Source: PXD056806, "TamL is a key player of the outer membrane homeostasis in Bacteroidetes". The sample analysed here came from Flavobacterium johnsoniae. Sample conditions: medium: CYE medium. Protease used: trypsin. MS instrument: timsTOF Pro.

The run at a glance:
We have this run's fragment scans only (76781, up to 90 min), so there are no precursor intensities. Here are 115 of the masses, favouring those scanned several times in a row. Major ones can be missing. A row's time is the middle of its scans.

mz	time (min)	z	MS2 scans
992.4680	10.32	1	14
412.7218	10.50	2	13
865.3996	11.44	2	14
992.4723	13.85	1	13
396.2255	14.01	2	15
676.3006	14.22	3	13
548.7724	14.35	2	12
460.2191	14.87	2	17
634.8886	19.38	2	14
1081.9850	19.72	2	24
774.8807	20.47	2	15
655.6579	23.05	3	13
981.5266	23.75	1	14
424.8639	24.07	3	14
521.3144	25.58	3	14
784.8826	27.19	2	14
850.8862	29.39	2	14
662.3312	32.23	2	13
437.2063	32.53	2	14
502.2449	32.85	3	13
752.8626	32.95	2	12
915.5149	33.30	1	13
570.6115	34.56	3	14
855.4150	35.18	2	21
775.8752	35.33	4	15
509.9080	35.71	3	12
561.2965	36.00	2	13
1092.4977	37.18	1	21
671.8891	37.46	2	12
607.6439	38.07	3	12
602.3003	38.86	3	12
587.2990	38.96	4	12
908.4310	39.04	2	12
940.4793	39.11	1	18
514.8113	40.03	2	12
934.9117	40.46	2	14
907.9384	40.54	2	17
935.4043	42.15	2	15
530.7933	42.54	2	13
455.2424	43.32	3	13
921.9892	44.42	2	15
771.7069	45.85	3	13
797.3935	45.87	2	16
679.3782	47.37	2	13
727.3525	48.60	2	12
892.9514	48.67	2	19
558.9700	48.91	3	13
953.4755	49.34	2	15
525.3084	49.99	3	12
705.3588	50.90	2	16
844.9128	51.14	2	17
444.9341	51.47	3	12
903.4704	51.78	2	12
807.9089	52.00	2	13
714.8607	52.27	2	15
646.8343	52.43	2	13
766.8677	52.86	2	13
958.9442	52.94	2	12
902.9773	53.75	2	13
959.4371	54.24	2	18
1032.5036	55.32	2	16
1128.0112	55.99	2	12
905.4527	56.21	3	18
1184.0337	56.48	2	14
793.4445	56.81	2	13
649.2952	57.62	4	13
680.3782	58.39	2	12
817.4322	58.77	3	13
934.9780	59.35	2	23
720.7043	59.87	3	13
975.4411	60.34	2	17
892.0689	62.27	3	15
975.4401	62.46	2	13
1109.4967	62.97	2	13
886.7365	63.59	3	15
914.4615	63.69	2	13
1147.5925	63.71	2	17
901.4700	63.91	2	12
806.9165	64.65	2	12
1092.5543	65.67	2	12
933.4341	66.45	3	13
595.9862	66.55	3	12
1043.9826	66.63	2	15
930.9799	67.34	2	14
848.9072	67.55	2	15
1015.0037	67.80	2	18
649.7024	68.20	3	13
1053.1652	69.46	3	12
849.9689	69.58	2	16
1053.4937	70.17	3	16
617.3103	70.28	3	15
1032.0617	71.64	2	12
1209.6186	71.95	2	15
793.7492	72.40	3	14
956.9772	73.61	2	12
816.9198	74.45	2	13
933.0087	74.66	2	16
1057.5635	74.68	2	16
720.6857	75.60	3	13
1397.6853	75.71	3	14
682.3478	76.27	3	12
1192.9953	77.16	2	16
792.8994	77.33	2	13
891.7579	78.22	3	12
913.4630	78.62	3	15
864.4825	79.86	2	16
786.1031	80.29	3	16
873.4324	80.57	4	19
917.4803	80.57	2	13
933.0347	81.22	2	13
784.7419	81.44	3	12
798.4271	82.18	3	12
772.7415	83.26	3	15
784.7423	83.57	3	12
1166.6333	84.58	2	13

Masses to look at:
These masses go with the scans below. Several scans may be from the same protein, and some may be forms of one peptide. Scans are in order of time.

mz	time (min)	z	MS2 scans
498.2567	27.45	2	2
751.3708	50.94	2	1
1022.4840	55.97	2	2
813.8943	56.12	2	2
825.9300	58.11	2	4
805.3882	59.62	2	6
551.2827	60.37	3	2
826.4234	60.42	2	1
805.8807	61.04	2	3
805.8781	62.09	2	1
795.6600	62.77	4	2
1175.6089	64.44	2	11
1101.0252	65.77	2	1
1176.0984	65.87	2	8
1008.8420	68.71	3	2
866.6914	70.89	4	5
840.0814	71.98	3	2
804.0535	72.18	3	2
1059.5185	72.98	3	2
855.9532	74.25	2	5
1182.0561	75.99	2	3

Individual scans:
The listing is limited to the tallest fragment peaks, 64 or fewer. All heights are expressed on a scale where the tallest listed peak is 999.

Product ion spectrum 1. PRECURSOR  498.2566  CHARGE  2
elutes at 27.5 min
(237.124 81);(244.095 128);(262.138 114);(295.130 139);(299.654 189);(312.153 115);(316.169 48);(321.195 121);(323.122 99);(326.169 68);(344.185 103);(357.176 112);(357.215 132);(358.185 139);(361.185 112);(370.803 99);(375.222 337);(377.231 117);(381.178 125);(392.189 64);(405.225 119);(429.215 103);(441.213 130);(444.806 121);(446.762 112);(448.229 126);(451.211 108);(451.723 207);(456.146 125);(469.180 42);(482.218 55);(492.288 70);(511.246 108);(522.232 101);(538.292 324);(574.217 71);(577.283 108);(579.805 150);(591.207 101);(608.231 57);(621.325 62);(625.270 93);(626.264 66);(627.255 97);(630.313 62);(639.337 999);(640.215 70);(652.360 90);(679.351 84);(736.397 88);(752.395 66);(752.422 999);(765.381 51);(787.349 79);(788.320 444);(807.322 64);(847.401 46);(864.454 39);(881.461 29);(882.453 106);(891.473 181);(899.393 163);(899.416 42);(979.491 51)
Peak labels: 244.095 b2, 262.138 y2, 357.176 b3, 357.215 y3-H2O, 375.222 y3, 538.292 y4, 621.325 y5-H2O, 639.337 y5, 752.422 y6, 881.461 y7
Plausible peptides:
  NEITYIDK | very high, 99%
From: TonB-linked outer membrane protein, SusC/RagA family (SAMN05444388_101374, A0A1M5GE35)

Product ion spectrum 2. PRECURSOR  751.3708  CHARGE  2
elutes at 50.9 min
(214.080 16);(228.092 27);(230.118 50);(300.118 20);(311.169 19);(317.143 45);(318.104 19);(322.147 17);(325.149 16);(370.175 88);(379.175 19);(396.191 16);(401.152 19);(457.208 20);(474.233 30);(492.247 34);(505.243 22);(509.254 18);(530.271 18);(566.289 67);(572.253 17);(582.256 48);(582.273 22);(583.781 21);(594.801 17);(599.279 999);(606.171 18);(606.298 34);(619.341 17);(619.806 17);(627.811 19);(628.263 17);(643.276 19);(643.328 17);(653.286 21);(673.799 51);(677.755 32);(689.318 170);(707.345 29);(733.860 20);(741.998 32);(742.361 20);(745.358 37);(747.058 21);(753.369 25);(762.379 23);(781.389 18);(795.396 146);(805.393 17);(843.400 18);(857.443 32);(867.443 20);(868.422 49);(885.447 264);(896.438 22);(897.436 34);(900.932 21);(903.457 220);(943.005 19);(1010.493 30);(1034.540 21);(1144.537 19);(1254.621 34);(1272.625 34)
Peak labels: 300.118 y3-NH3, 317.143 y3, 370.175 internal-PGQS, 474.233 b4-H2O, 492.247 b4, 582.256 y6-NH3, 599.279 y6, 606.298 b6, 689.318 b7-H2O, 707.345 b7, 742.361 prec-H2O^2, 795.396 y8, 885.447 b9-H2O, 896.438 y9, 903.457 b9, 1010.493 y11, 1254.621 b13-H2O, 1272.625 b13
Plausible peptides:
  NYTIGGTPVPGQSPN | high, 90%
From: TonB-linked outer membrane protein, SusC/RagA family (SAMN05444388_101374, A0A1M5GE35)

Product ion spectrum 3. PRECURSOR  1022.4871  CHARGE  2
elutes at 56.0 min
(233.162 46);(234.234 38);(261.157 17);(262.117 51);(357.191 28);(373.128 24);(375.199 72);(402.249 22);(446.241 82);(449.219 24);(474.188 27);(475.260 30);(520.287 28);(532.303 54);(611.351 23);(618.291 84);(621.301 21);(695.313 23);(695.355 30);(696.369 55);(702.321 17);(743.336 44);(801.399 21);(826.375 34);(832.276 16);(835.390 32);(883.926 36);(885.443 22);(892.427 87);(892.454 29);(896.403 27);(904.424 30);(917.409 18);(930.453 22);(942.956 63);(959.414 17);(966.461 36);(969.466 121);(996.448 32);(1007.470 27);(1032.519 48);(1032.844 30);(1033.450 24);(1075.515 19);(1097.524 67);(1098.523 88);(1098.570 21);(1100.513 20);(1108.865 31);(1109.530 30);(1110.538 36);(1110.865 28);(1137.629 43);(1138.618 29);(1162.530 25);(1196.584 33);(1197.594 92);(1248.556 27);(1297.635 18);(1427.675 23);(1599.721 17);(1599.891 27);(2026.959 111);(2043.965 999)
Peak labels: 262.117 b2, 357.191 b3-H2O, 375.199 b3, 402.249 y3, 446.241 b4, 618.291 b6, 826.375 y15-H2O^2, 835.390 y15^2, 969.466 y8, 1075.515 b10, 1097.524 y9, 1098.523 y9 isotope, 1162.530 b11, 1196.584 y10, 1297.635 y11, 2043.965 prec
Plausible peptides:
  NFIAGDETVQSTSYEINR | very high, 99%
From: TonB-linked outer membrane protein, SusC/RagA family (SAMN05444388_101374, A0A1M5GE35)

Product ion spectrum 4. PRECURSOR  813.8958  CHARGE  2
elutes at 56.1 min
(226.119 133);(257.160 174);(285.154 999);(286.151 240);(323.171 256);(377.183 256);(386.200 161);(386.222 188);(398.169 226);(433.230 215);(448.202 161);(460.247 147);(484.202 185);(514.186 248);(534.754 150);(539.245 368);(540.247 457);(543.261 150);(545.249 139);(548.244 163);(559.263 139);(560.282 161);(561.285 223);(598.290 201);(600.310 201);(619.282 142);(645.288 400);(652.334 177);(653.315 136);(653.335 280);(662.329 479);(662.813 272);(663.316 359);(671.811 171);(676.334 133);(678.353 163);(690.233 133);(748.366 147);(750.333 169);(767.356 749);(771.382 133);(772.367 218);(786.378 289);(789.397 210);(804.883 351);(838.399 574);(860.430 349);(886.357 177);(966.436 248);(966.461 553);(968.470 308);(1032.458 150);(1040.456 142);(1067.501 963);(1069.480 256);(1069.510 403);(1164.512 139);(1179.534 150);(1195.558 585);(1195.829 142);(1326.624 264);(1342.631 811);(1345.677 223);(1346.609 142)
Peak labels: 257.160 a3, 285.154 b3, 377.183 internal-FQT, 539.245 y4, 543.261 b5-NH3, 560.282 b5, 598.290 y10^2, 652.334 y5, 662.813 y11-H2O^2, 663.316 y11-NH3^2, 671.811 y11^2, 748.366 y13-NH3^2, 750.333 y6-NH3, 767.356 y6, 771.382 b7-H2O, 772.367 b7-NH3, 789.397 b7, 804.883 prec-H2O^2, 838.399 y7, 860.430 b8, 966.461 y8, 1067.501 y9, 1195.558 y10, 1342.631 y11
Plausible peptides:
  NGIFQTQADIDNYK | very high, 99%
From: TonB-linked outer membrane protein, SusC/RagA family (SAMN05444388_101374, A0A1M5GE35)

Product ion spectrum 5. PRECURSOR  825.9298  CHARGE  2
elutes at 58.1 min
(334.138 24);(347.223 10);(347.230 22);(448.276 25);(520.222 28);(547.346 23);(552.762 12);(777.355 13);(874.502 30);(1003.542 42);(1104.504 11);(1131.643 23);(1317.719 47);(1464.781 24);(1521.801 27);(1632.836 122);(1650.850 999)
Peak labels: 334.138 b3, 347.230 y3, 448.276 y4, 520.222 b4, 547.346 y5, 552.762 b9^2, 777.355 b6, 874.502 y8, 1003.542 y9, 1104.504 b9, 1131.643 y10, 1317.719 y11, 1464.781 y12, 1521.801 y13, 1650.850 prec
Plausible peptides:
  EGFWKENNVVTSLK | very high, 99%
From: TonB-linked outer membrane protein, SusC/RagA family (SAMN05444388_101374, A0A1M5GE35)

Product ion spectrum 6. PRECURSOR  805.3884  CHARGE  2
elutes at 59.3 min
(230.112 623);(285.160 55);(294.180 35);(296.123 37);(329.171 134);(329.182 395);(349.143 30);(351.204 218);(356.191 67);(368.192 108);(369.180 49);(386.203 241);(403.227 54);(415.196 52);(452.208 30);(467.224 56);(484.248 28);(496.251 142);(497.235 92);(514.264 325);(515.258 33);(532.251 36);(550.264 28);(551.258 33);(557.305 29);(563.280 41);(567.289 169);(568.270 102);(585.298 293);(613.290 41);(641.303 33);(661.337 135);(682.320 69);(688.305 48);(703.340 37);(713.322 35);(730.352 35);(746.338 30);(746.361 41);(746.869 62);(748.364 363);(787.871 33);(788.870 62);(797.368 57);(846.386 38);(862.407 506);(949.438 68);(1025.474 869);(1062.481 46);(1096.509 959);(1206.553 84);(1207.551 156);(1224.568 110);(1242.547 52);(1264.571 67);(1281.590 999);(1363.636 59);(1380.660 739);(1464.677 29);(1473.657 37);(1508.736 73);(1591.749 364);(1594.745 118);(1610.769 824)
Peak labels: 230.112 b2, 294.180 y2, 329.182 b3, 351.204 y3, 356.191 internal-VGQA, 368.192 b4-H2O, 369.180 b4-NH3, 386.203 b4, 496.251 b5-H2O, 497.235 b5-NH3, 514.264 b5, 557.305 a6, 567.289 b6-H2O, 568.270 b6-NH3, 585.298 b6, 641.303 y11^2, 661.337 y5, 682.320 y12-NH3^2, 730.352 b7-H2O, 748.364 b7, 862.407 b8, 949.438 b9, 1025.474 y8, 1096.509 b10, 1206.553 y10-H2O, 1207.551 y10-NH3, 1224.568 y10, 1242.547 b11-NH3, 1264.571 y11-NH3, 1281.590 y11, 1363.636 y12-NH3, 1380.660 y12, 1508.736 y13
Plausible peptides:
  TQVGQAYNSFYGFK | very high, 99%
From: TonB-linked outer membrane protein, SusC/RagA family (SAMN05444388_101374, A0A1M5GE35)

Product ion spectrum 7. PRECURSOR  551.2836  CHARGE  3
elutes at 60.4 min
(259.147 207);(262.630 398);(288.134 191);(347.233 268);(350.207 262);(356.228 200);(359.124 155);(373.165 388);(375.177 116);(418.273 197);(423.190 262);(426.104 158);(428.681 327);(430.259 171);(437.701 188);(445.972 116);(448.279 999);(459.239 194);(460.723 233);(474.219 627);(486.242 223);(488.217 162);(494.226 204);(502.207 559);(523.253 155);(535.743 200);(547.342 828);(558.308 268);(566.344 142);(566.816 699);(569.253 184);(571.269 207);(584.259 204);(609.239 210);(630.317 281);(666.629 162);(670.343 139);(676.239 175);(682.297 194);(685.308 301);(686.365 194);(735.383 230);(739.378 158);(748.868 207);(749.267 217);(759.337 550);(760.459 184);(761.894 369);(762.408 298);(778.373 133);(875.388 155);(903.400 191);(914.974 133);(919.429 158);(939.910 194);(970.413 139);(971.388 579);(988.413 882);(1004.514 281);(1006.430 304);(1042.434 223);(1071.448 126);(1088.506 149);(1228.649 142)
Compared with scan 5, this peptide measures about 0.98 Da heavier. Shared peaks include scan 5's y3, y4 and y5. Moved by the same mass: scan 5's y9 to 1004.514.
Peak labels: 347.233 y3, 359.124 internal-EN[Deamidated]N, 430.259 y4-H2O, 448.279 y4, 502.207 b4-H2O, 547.342 y5, 558.308 y10-NH3^2, 566.816 y10^2, 759.337 b6-H2O, 760.459 y7, 761.894 y13^2, 988.413 b8-H2O, 1004.514 y9, 1006.430 b8
Plausible peptides:
  EGFWKEN[Deamidated]NVVTSLK | high, 90%
From: TonB-linked outer membrane protein, SusC/RagA family (SAMN05444388_101374, A0A1M5GE35)

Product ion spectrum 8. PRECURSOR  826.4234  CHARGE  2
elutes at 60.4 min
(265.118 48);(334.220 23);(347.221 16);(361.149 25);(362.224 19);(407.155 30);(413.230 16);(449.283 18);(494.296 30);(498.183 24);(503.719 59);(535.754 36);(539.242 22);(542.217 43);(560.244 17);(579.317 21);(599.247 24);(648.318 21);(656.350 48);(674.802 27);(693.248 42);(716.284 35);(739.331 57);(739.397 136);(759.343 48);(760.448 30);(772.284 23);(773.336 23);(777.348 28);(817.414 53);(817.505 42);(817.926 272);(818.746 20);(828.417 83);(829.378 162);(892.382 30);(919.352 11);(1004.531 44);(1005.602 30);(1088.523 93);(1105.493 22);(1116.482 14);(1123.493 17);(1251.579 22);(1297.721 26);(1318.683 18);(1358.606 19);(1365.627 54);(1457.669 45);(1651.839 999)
Compared with scan 5, this peptide measures about 0.99 Da heavier. Recurring here: that scan's b6. Shifted by that mass: that scan's b9 to 1105.493, y9 to 1004.531, y11 to 1318.683.
Peak labels: 503.719 b8^2, 648.318 b5, 759.343 b6-H2O, 760.448 y7, 777.348 b6, 817.414 prec-H2O^2, 892.382 b7, 1004.531 y9, 1105.493 b9, 1318.683 y11, 1651.839 prec
Plausible peptides:
  EGFWKEN[Deamidated]NVVTSLK | moderate, 75%
From: TonB-linked outer membrane protein, SusC/RagA family (SAMN05444388_101374, A0A1M5GE35), if the peptide is right

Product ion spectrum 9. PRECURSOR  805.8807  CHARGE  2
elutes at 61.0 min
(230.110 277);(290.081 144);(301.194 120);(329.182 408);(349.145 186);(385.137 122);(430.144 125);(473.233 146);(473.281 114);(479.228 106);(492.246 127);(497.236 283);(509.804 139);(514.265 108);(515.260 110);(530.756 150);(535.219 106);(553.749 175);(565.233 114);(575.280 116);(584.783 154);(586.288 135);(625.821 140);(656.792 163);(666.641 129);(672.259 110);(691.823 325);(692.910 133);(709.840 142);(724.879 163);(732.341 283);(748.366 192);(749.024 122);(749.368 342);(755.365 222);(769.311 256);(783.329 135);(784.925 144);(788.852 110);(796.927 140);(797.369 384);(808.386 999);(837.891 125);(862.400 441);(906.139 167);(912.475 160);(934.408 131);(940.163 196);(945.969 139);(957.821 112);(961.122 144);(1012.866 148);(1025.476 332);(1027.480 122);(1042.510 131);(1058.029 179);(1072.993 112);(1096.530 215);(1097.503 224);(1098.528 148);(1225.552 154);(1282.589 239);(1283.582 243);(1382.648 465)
Against scan 6, the neutral mass is about 0.98 Da heavier. The peaks in common include scan 6's b2, b3 and y8. Shifted by that mass: that scan's b6 to 586.288, b10 to 1097.503, y10 to 1225.552, y11 to 1282.589.
Peak labels: 230.110 b2, 329.182 b3, 497.236 b5-H2O, 514.265 y4, 586.288 b6, 748.366 y6, 755.365 y13^2, 797.369 prec-NH3^2, 862.400 y7, 1025.476 y8, 1096.530 y9, 1097.503 b10, 1225.552 y10, 1282.589 y11, 1283.582 y11 isotope
Plausible peptides:
  TQVGQ[Deamidated]AYNSFYGFK | very high, 98%
From: TonB-linked outer membrane protein, SusC/RagA family (SAMN05444388_101374, A0A1M5GE35)

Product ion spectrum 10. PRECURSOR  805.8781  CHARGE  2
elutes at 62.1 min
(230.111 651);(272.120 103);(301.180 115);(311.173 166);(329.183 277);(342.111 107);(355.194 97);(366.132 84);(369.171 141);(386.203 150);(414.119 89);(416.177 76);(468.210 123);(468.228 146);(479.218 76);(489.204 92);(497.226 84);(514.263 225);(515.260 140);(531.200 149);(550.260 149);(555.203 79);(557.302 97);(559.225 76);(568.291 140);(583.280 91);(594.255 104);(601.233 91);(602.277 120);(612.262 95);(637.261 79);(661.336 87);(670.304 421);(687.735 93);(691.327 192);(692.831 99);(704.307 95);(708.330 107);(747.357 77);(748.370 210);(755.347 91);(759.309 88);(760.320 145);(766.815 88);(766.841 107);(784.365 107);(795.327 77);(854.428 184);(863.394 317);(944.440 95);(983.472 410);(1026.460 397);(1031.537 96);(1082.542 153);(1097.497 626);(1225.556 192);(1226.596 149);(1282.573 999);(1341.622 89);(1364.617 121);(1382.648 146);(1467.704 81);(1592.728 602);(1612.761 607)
Same precursor as scan 9. A modification may sit on another residue here, which would move the fragments between the two sites. Shared peaks include that scan's b2, b3, b10, y10, y11 and y13^2.
Peak labels: 230.111 b2, 311.173 b3-H2O, 329.183 b3, 366.132 internal-YN[Deamidated]S, 386.203 b4, 514.263 b5, 661.336 y5, 691.327 y12^2, 748.370 b7, 755.347 y13^2, 863.394 b8, 1026.460 y8, 1097.497 b10, 1225.556 y10, 1282.573 y11, 1364.617 y12-NH3
Plausible peptides:
  TQVGQAYN[Deamidated]SFYGFK | very high, 99%
From: TonB-linked outer membrane protein, SusC/RagA family (SAMN05444388_101374, A0A1M5GE35)

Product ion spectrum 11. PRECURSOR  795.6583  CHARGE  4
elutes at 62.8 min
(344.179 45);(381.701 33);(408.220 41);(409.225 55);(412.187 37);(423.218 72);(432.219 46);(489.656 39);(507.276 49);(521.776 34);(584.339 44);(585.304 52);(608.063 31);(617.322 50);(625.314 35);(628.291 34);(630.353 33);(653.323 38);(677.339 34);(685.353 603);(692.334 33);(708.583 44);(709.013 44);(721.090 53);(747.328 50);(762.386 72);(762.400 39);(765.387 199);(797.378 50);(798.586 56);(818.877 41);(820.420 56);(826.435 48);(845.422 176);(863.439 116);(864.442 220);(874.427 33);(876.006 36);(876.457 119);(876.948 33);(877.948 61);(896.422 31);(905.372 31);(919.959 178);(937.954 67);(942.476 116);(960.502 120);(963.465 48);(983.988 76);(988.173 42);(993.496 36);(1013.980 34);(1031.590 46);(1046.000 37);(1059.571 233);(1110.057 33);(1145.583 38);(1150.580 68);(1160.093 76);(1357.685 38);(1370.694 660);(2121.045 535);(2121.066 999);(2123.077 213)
Peak labels: 344.179 b6-H2O^2, 381.701 b7^2, 423.218 b8-H2O^2, 432.219 b8^2, 521.776 b10-NH3^2, 692.334 y5, 762.386 b7, 820.420 y6, 845.422 b8-H2O, 863.439 b8, 876.457 y15^2, 919.959 y16^2, 942.476 b9-H2O, 960.502 b9, 983.988 y17^2, 1059.571 b10, 1145.583 y9, 1150.580 y21-NH3^2, 2121.066 y19
Plausible peptides:
  RNYTIGGTPVPGQSPNAIPNPDLKWEETK | high, 90%
From: TonB-linked outer membrane protein, SusC/RagA family (SAMN05444388_101374, A0A1M5GE35)

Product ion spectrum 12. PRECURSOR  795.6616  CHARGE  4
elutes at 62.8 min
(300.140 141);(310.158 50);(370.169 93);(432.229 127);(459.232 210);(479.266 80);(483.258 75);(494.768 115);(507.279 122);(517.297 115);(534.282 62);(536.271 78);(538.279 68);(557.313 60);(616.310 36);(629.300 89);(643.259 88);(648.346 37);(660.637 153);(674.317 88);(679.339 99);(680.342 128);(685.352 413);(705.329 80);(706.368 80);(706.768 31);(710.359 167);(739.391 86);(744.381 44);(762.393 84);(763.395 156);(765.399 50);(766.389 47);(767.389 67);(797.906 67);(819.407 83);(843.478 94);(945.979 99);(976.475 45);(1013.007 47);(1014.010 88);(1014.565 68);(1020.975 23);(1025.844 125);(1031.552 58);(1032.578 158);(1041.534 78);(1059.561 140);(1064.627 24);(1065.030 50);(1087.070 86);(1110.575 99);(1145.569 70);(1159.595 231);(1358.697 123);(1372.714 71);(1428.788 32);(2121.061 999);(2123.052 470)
The same precursor as scan 11 and at about the same time. The peaks in common include scan 11's b7, b8^2, b10, y9 and y19.
Peak labels: 432.229 b8^2, 479.266 internal-PVPGQ, 557.313 internal-LKWE, 648.346 b5, 674.317 y5-H2O, 744.381 b7-H2O, 762.393 b7, 763.395 b15^2, 819.407 y14-NH3^2, 1041.534 b10-H2O, 1059.561 b10, 1110.575 y20^2, 1145.569 y9, 2121.061 y19
Plausible peptides:
  RNYTIGGTPVPGQSPNAIPNPDLKWEETK | high, 90%
From: TonB-linked outer membrane protein, SusC/RagA family (SAMN05444388_101374, A0A1M5GE35)

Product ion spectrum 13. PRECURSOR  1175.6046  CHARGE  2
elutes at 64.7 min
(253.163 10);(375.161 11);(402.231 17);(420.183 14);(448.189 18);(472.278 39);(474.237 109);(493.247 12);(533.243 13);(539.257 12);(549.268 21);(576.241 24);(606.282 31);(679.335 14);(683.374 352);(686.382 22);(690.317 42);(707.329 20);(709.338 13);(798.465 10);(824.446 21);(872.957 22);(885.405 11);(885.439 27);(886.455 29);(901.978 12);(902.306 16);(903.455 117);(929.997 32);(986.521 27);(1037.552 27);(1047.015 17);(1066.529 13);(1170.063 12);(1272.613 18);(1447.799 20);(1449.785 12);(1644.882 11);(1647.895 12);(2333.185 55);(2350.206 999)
Compared with scan 2, the neutral mass is about 848.47 Da heavier. Recurring here: scan 2's b7, b9 and b13.
Peak labels: 472.278 y4, 474.237 b4-H2O, 549.268 b5, 606.282 b6, 679.335 a7, 683.374 y6, 690.317 b7-NH3, 707.329 b7, 872.957 y17^2, 885.439 b9-H2O, 903.455 b9, 929.997 y19^2, 986.521 y20^2, 1272.613 b13, 2350.206 prec
Plausible peptides:
  NYTIGGTPVPGQSPNAIPNPDLK | high, 90%
From: TonB-linked outer membrane protein, SusC/RagA family (SAMN05444388_101374, A0A1M5GE35)

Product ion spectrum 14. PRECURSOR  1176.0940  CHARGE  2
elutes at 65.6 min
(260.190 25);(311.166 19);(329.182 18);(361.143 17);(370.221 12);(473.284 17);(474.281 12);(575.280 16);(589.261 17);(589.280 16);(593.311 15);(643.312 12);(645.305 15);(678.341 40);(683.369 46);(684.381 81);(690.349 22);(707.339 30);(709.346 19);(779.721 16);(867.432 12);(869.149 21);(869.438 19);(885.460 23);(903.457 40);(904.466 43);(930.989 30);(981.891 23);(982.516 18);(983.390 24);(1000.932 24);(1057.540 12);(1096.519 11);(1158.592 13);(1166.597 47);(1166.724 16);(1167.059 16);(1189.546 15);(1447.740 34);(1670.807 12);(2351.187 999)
Against scan 13, the neutral mass is about 0.98 Da heavier. Recurring here: scan 13's b7, b9 and y6.
Peak labels: 589.261 b6-NH3, 683.369 y6, 707.339 b7, 885.460 b9-H2O, 903.457 b9, 904.466 b9 isotope, 982.516 y9, 1057.540 b11, 1166.597 y11, 2351.187 prec
Plausible peptides:
  NYTIGGTPVPGQSPN[Deamidated]AIPNPDLK | high, 85%
From: TonB-linked outer membrane protein, SusC/RagA family (SAMN05444388_101374, A0A1M5GE35)

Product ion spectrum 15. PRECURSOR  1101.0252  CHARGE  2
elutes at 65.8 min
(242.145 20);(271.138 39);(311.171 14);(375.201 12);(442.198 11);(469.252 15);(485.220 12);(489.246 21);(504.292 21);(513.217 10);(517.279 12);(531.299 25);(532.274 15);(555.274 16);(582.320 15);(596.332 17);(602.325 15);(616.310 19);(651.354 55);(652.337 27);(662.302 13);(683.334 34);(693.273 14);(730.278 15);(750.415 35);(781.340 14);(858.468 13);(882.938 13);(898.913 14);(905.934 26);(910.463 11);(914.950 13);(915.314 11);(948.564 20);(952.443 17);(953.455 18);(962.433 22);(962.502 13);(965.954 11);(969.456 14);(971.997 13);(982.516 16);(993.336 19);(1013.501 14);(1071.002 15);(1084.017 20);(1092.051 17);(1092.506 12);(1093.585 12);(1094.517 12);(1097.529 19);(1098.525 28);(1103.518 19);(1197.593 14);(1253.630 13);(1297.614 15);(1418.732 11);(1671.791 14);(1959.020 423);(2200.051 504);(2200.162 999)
Peak labels: 271.138 b3, 531.299 b5, 532.274 y4, 602.325 b6, 952.443 y8-H2O, 953.455 y8-H2O isotope, 965.954 y17^2, 1092.506 prec-NH3^2, 1098.525 y9, 1103.518 b11, 1197.593 y10
Plausible peptides:
  GVNFIAGDETVQSTSYEIN[Deamidated]R | very low, 25%
  GVNFIAGDETVQSTSYEINR[Deamidated] | very low, 10%
The site of the modification is ambiguous.
From: TonB-linked outer membrane protein, SusC/RagA family (SAMN05444388_101374, A0A1M5GE35), if the peptide is right

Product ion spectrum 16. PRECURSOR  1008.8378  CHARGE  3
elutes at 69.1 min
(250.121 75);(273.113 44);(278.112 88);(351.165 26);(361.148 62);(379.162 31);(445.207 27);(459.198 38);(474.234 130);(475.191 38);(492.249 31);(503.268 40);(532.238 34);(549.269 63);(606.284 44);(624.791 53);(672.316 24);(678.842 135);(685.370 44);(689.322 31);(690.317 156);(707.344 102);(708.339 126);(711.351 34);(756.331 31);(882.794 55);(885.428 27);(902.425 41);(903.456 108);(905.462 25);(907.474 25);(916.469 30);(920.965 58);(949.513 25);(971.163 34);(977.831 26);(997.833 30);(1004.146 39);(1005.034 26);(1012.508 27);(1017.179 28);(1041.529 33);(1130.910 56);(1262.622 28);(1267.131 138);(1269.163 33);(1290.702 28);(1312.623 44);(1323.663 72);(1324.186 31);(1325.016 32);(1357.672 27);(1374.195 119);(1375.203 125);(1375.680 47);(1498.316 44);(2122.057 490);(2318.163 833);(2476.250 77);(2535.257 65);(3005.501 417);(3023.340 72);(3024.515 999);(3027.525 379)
Peak labels: 250.121 a2, 278.112 b2, 351.165 a3, 361.148 b3-H2O, 379.162 b3, 474.234 b4-H2O, 492.249 b4, 532.238 b5-NH3, 549.269 b5, 606.284 b6, 678.842 y11^2, 689.322 b7-H2O, 690.317 b7-NH3, 707.344 b7, 903.456 b9, 916.469 y7-NH3, 1267.131 y24^2, 1323.663 y25^2, 1374.195 y26^2, 2122.057 y19, 2318.163 y21, 2476.250 y23
Plausible peptides:
  NYTIGGTPVPGQSPN[Deamidated]AIPNPDLKWEETK | low, 45%
  NYTIGGTPVPGQ[Deamidated]SPNAIPNPDLKWEETK | very low, 30%
The site of the modification is ambiguous.
From: TonB-linked outer membrane protein, SusC/RagA family (SAMN05444388_101374, A0A1M5GE35), if the peptide is right

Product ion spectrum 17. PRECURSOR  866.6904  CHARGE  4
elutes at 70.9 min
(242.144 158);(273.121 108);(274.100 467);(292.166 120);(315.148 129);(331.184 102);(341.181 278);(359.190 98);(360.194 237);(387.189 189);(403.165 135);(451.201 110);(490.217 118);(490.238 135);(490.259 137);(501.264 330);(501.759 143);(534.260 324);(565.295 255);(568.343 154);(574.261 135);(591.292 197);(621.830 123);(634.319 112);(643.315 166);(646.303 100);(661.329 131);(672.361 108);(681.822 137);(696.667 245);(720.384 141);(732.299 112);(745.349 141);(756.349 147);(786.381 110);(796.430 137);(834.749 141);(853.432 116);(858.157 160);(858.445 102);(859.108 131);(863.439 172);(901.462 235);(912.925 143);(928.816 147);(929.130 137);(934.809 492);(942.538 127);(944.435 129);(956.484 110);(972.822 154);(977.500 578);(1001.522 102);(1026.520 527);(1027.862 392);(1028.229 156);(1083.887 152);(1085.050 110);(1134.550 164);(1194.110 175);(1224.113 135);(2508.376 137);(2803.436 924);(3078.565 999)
Peak labels: 274.100 b3, 360.194 y6^2, 387.189 b4, 501.264 y9^2, 534.260 b5, 565.295 y10^2, 574.261 y5-NH3, 591.292 y5, 621.830 y11^2, 720.384 y20^3, 745.349 b7-H2O, 796.430 y22^3, 834.749 y23^3, 858.445 y24^3, 912.925 b16^2, 934.809 y26^3, 944.435 b9-H2O, 977.500 y27^3, 1001.522 y9, 1026.520 y28^3, 1194.110 y22^2
Plausible peptides:
  TN[Deamidated]GIFQTQADIDNYKNAAGVVIQPNAKPGDFR | high, 85%
From: TonB-linked outer membrane protein, SusC/RagA family (SAMN05444388_101374, A0A1M5GE35)

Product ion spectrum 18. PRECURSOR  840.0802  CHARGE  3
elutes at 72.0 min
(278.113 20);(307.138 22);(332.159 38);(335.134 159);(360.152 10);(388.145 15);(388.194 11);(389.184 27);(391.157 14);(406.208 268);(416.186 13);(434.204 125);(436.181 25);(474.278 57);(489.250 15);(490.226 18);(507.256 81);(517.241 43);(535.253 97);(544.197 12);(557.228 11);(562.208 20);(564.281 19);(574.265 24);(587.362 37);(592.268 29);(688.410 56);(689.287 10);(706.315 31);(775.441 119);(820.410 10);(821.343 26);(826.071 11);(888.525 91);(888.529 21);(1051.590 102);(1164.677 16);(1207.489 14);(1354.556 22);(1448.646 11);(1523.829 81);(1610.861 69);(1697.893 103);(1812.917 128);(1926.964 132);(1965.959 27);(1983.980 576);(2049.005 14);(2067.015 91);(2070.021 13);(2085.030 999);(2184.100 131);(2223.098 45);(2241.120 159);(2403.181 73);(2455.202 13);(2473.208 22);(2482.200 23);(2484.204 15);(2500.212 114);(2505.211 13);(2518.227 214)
Peak labels: 278.113 b3, 307.138 a4, 335.134 b4, 388.145 internal-TGND, 406.208 a5, 434.204 b5, 474.278 y4, 507.256 a6, 517.241 b6-H2O, 535.253 b6, 564.281 a7, 574.265 b7-H2O, 587.362 y5, 592.268 b7, 688.410 y6, 689.287 b8-NH3, 706.315 b8, 775.441 y7, 821.343 b9, 888.525 y8, 1051.590 y9, 1164.677 y10, 1207.489 b13, 1354.556 b14, 1523.829 y13, 1610.861 y14, 1697.893 y15, 1812.917 y16, 1926.964 y17, 1965.959 y18-H2O, 1983.980 y18, 2067.015 y19-H2O, 2085.030 y19, 2184.100 y20, 2223.098 y21-H2O, 2241.120 y21, 2518.227 prec
Plausible peptides:
  GGYGVTGNDSSPDFLYLSTIGNKR | very high, 99%
From: TonB-linked outer membrane protein, SusC/RagA family (SAMN05444388_101374, A0A1M5GE35)

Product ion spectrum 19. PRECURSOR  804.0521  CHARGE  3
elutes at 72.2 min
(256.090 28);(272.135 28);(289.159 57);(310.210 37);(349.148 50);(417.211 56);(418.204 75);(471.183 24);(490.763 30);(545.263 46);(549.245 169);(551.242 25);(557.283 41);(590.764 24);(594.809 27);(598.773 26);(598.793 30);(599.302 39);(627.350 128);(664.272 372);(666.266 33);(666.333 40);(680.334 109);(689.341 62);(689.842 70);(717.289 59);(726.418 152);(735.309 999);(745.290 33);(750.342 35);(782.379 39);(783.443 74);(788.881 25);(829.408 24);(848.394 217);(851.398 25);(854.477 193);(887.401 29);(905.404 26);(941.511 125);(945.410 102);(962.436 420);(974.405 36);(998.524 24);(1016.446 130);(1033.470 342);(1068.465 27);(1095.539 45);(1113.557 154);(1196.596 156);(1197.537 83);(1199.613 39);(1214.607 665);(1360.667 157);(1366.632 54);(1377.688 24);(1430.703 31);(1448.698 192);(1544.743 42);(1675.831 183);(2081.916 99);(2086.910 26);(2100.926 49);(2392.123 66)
Peak labels: 272.135 y2-NH3, 289.159 y2, 310.210 b3, 349.148 internal-YAN, 417.211 internal-PGYV, 418.204 y3, 549.245 y4, 598.773 y10^2, 627.350 b6, 664.272 y5, 726.418 b7, 735.309 y6, 783.443 b8, 848.394 y7, 854.477 b9, 941.511 b10, 945.410 y8-NH3, 962.436 y8, 998.524 b11, 1016.446 y9-NH3, 1033.470 y9, 1095.539 b12-H2O, 1113.557 b12, 1196.596 b13-H2O, 1214.607 b13, 1430.703 b15-H2O, 1448.698 b15, 1544.743 b16-H2O, 1675.831 b17, 2100.926 y20
Plausible peptides:
  VPIPGYVGASGDTYANLADMENR | high, 95%
From: TonB-linked outer membrane protein, SusC/RagA family (SAMN05444388_101374, A0A1M5GE35)

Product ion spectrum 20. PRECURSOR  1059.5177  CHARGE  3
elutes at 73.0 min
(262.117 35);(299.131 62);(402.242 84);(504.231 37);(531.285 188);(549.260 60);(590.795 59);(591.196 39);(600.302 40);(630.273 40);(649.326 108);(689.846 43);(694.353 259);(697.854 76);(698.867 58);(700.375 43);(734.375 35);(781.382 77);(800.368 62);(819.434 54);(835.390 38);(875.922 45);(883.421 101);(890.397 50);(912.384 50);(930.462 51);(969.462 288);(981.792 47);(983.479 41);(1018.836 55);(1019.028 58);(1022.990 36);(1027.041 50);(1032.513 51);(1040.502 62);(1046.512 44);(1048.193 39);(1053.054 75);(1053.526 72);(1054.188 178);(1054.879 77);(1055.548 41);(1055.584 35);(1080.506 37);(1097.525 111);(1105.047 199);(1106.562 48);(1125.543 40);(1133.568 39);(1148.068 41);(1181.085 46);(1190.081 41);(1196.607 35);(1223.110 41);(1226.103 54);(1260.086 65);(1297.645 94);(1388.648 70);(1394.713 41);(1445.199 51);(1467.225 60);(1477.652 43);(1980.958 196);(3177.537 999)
Against scan 3, this peptide measures about 1132.57 Da heavier. Shared peaks include that scan's y3, y8, y9, y10, y11 and y15^2. Moved by the same mass: that scan's b2 to 1394.713 (b12 here).
Peak labels: 262.117 internal-NF, 402.242 y3, 531.285 y4, 549.260 y9^2, 649.326 y11^2, 694.353 y5, 697.854 b12^2, 734.375 b6, 781.382 y6, 835.390 y15^2, 875.922 b16^2, 883.421 y16-NH3^2, 969.462 y8, 1040.502 b19^2, 1053.526 prec-H2O^3, 1080.506 y9-NH3, 1097.525 y9, 1133.568 b10, 1148.068 b21^2, 1190.081 b22-NH3^2, 1196.607 y10, 1297.645 y11, 1394.713 b12, 1467.225 y26^2, 1980.958 b18
Plausible peptides:
  NEITYIDKGVNFIAGDETVQSTSYEINR | very high, 99%
From: TonB-linked outer membrane protein, SusC/RagA family (SAMN05444388_101374, A0A1M5GE35)

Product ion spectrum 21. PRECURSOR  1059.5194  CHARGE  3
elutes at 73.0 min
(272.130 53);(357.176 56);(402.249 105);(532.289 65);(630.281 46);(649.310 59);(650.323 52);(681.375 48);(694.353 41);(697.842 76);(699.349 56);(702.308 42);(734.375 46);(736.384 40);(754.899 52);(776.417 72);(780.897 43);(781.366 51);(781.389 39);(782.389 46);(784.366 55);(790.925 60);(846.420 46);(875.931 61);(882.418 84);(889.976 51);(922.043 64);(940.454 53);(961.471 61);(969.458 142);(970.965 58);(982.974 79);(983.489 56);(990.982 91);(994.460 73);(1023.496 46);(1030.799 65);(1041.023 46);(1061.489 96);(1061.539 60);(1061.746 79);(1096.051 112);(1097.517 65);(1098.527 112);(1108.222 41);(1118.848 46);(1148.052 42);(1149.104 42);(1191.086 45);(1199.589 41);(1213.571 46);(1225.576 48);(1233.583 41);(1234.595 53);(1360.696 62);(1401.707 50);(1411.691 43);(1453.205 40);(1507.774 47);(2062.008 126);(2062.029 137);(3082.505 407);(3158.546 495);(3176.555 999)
The same precursor as scan 20 and at about the same time. Recurring here: that scan's b12^2, b16^2, b21^2, y3, y5, y6, y8 and y9.
Peak labels: 272.130 y2-NH3, 357.176 b3, 402.249 y3, 649.310 y11^2, 694.353 y5, 697.842 b12^2, 734.375 b6, 780.897 b14-H2O^2, 781.389 y6, 875.931 b16^2, 882.418 y7, 940.454 b17^2, 969.458 y8, 990.982 b18^2, 1096.051 b20-NH3^2, 1097.517 y9, 1148.052 b21^2, 1213.571 y22-NH3^2, 1233.583 b23-NH3^2, 1401.707 y25-H2O^2, 1507.774 b13, 2062.008 b19-H2O
Plausible peptides:
  NEITYIDKGVNFIAGDETVQSTSYEINR | high, 90%
From: TonB-linked outer membrane protein, SusC/RagA family (SAMN05444388_101374, A0A1M5GE35)

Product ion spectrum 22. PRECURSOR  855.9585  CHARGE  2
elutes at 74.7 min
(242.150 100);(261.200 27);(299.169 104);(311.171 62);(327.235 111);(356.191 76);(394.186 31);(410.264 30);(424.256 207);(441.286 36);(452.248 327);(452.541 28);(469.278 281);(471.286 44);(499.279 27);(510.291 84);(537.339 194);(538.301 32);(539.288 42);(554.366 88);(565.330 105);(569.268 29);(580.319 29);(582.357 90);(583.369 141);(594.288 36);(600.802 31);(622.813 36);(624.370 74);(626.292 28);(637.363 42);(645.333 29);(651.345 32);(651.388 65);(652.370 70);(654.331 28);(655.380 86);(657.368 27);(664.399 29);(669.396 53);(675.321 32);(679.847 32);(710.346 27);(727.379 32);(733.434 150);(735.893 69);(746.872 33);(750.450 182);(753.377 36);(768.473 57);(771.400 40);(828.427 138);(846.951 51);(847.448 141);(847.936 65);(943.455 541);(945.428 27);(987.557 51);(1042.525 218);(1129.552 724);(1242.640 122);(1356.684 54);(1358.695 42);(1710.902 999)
Peak labels: 242.150 b3, 356.191 internal-GALN, 441.286 a5, 452.248 b5-NH3, 469.278 b5, 510.291 y4, 554.366 a6, 565.330 b6-NH3, 582.357 b6, 651.388 b7-H2O, 652.370 b7-NH3, 657.368 y5, 669.396 b7, 750.450 b8-H2O, 768.473 b8, 771.400 y6, 828.427 y7, 846.951 prec-H2O^2, 847.448 prec-NH3^2, 943.455 y8, 1042.525 y9, 1129.552 y10, 1242.640 y11, 1356.684 y12, 1710.902 prec
Plausible peptides:
  IGALNLSVN[Deamidated]GNFSYIK | very high, 99%
From: TonB-linked outer membrane protein, SusC/RagA family (SAMN05444388_101374, A0A1M5GE35)

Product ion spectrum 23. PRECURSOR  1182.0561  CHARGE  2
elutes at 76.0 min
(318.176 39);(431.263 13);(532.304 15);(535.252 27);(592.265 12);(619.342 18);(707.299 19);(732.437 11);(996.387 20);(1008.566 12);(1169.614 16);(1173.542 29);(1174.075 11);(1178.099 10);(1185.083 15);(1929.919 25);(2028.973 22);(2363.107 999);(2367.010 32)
Compared with scan 18, the neutral mass is about 155.12 Da lighter. The peaks in common include that scan's b6 and b7. Shifted by that mass: scan 18's y19 to 1929.919 (y18 here), y20 to 2028.973 (y19 here).
Peak labels: 318.176 y3, 431.263 y4, 532.304 y5, 535.252 b6, 592.265 b7, 619.342 y6, 707.299 b8, 732.437 y7, 996.387 b11, 1008.566 y9, 1173.542 prec-NH3^2, 1929.919 y18, 2028.973 y19, 2363.107 prec
Plausible peptides:
  GGYGVTGN[Deamidated]DSSPDFLYLSTIGNK | very high, 98%
From: TonB-linked outer membrane protein, SusC/RagA family (SAMN05444388_101374, A0A1M5GE35)

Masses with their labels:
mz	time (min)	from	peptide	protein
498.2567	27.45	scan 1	NEITYIDK	TonB-linked outer membrane protein, SusC/RagA family (A0A1M5GE35)
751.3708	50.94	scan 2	NYTIGGTPVPGQSPN	TonB-linked outer membrane protein, SusC/RagA family (A0A1M5GE35)
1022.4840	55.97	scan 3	NFIAGDETVQSTSYEINR	TonB-linked outer membrane protein, SusC/RagA family (A0A1M5GE35)
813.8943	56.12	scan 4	NGIFQTQADIDNYK	TonB-linked outer membrane protein, SusC/RagA family (A0A1M5GE35)
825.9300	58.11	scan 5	EGFWKENNVVTSLK	TonB-linked outer membrane protein, SusC/RagA family (A0A1M5GE35)
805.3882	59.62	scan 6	TQVGQAYNSFYGFK	TonB-linked outer membrane protein, SusC/RagA family (A0A1M5GE35)
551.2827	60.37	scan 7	EGFWKEN[Deamidated]NVVTSLK	TonB-linked outer membrane protein, SusC/RagA family (A0A1M5GE35)
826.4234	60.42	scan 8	EGFWKEN[Deamidated]NVVTSLK (uncertain)	TonB-linked outer membrane protein, SusC/RagA family (A0A1M5GE35), if the peptide is right
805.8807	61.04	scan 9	TQVGQ[Deamidated]AYNSFYGFK	TonB-linked outer membrane protein, SusC/RagA family (A0A1M5GE35)
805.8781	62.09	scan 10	TQVGQAYN[Deamidated]SFYGFK	TonB-linked outer membrane protein, SusC/RagA family (A0A1M5GE35)
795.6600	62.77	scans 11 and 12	RNYTIGGTPVPGQSPNAIPNPDLKWEETK	TonB-linked outer membrane protein, SusC/RagA family (A0A1M5GE35)
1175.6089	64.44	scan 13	NYTIGGTPVPGQSPNAIPNPDLK	TonB-linked outer membrane protein, SusC/RagA family (A0A1M5GE35)
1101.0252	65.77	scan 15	GVNFIAGDETVQSTSYEIN[Deamidated]R (only a guess)	TonB-linked outer membrane protein, SusC/RagA family (A0A1M5GE35), if the peptide is right
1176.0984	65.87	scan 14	NYTIGGTPVPGQSPN[Deamidated]AIPNPDLK	TonB-linked outer membrane protein, SusC/RagA family (A0A1M5GE35)
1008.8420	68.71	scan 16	NYTIGGTPVPGQSPN[Deamidated]AIPNPDLKWEETK (only a guess)	TonB-linked outer membrane protein, SusC/RagA family (A0A1M5GE35), if the peptide is right
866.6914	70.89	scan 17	TN[Deamidated]GIFQTQADIDNYKNAAGVVIQPNAKPGDFR	TonB-linked outer membrane protein, SusC/RagA family (A0A1M5GE35)
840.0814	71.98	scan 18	GGYGVTGNDSSPDFLYLSTIGNKR	TonB-linked outer membrane protein, SusC/RagA family (A0A1M5GE35)
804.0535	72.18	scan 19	VPIPGYVGASGDTYANLADMENR	TonB-linked outer membrane protein, SusC/RagA family (A0A1M5GE35)
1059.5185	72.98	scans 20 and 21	NEITYIDKGVNFIAGDETVQSTSYEINR	TonB-linked outer membrane protein, SusC/RagA family (A0A1M5GE35)
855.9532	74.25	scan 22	IGALNLSVN[Deamidated]GNFSYIK	TonB-linked outer membrane protein, SusC/RagA family (A0A1M5GE35)
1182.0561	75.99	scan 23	GGYGVTGN[Deamidated]DSSPDFLYLSTIGNK	TonB-linked outer membrane protein, SusC/RagA family (A0A1M5GE35)

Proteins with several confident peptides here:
- Scans 1, 2, 3, 4, 5, 6, 7, 9, 10, 11, 12, 13, 14, 17, 18, 19, 20, 21, 22 and 23: 14 peptides of TonB-linked outer membrane protein, SusC/RagA family (SAMN05444388_101374, A0A1M5GE35). These scans cover residues 639-652, 655-706, 738-760 and 772-861 of its 1049 residues. Scans 8, 15 and 16 may belong here too.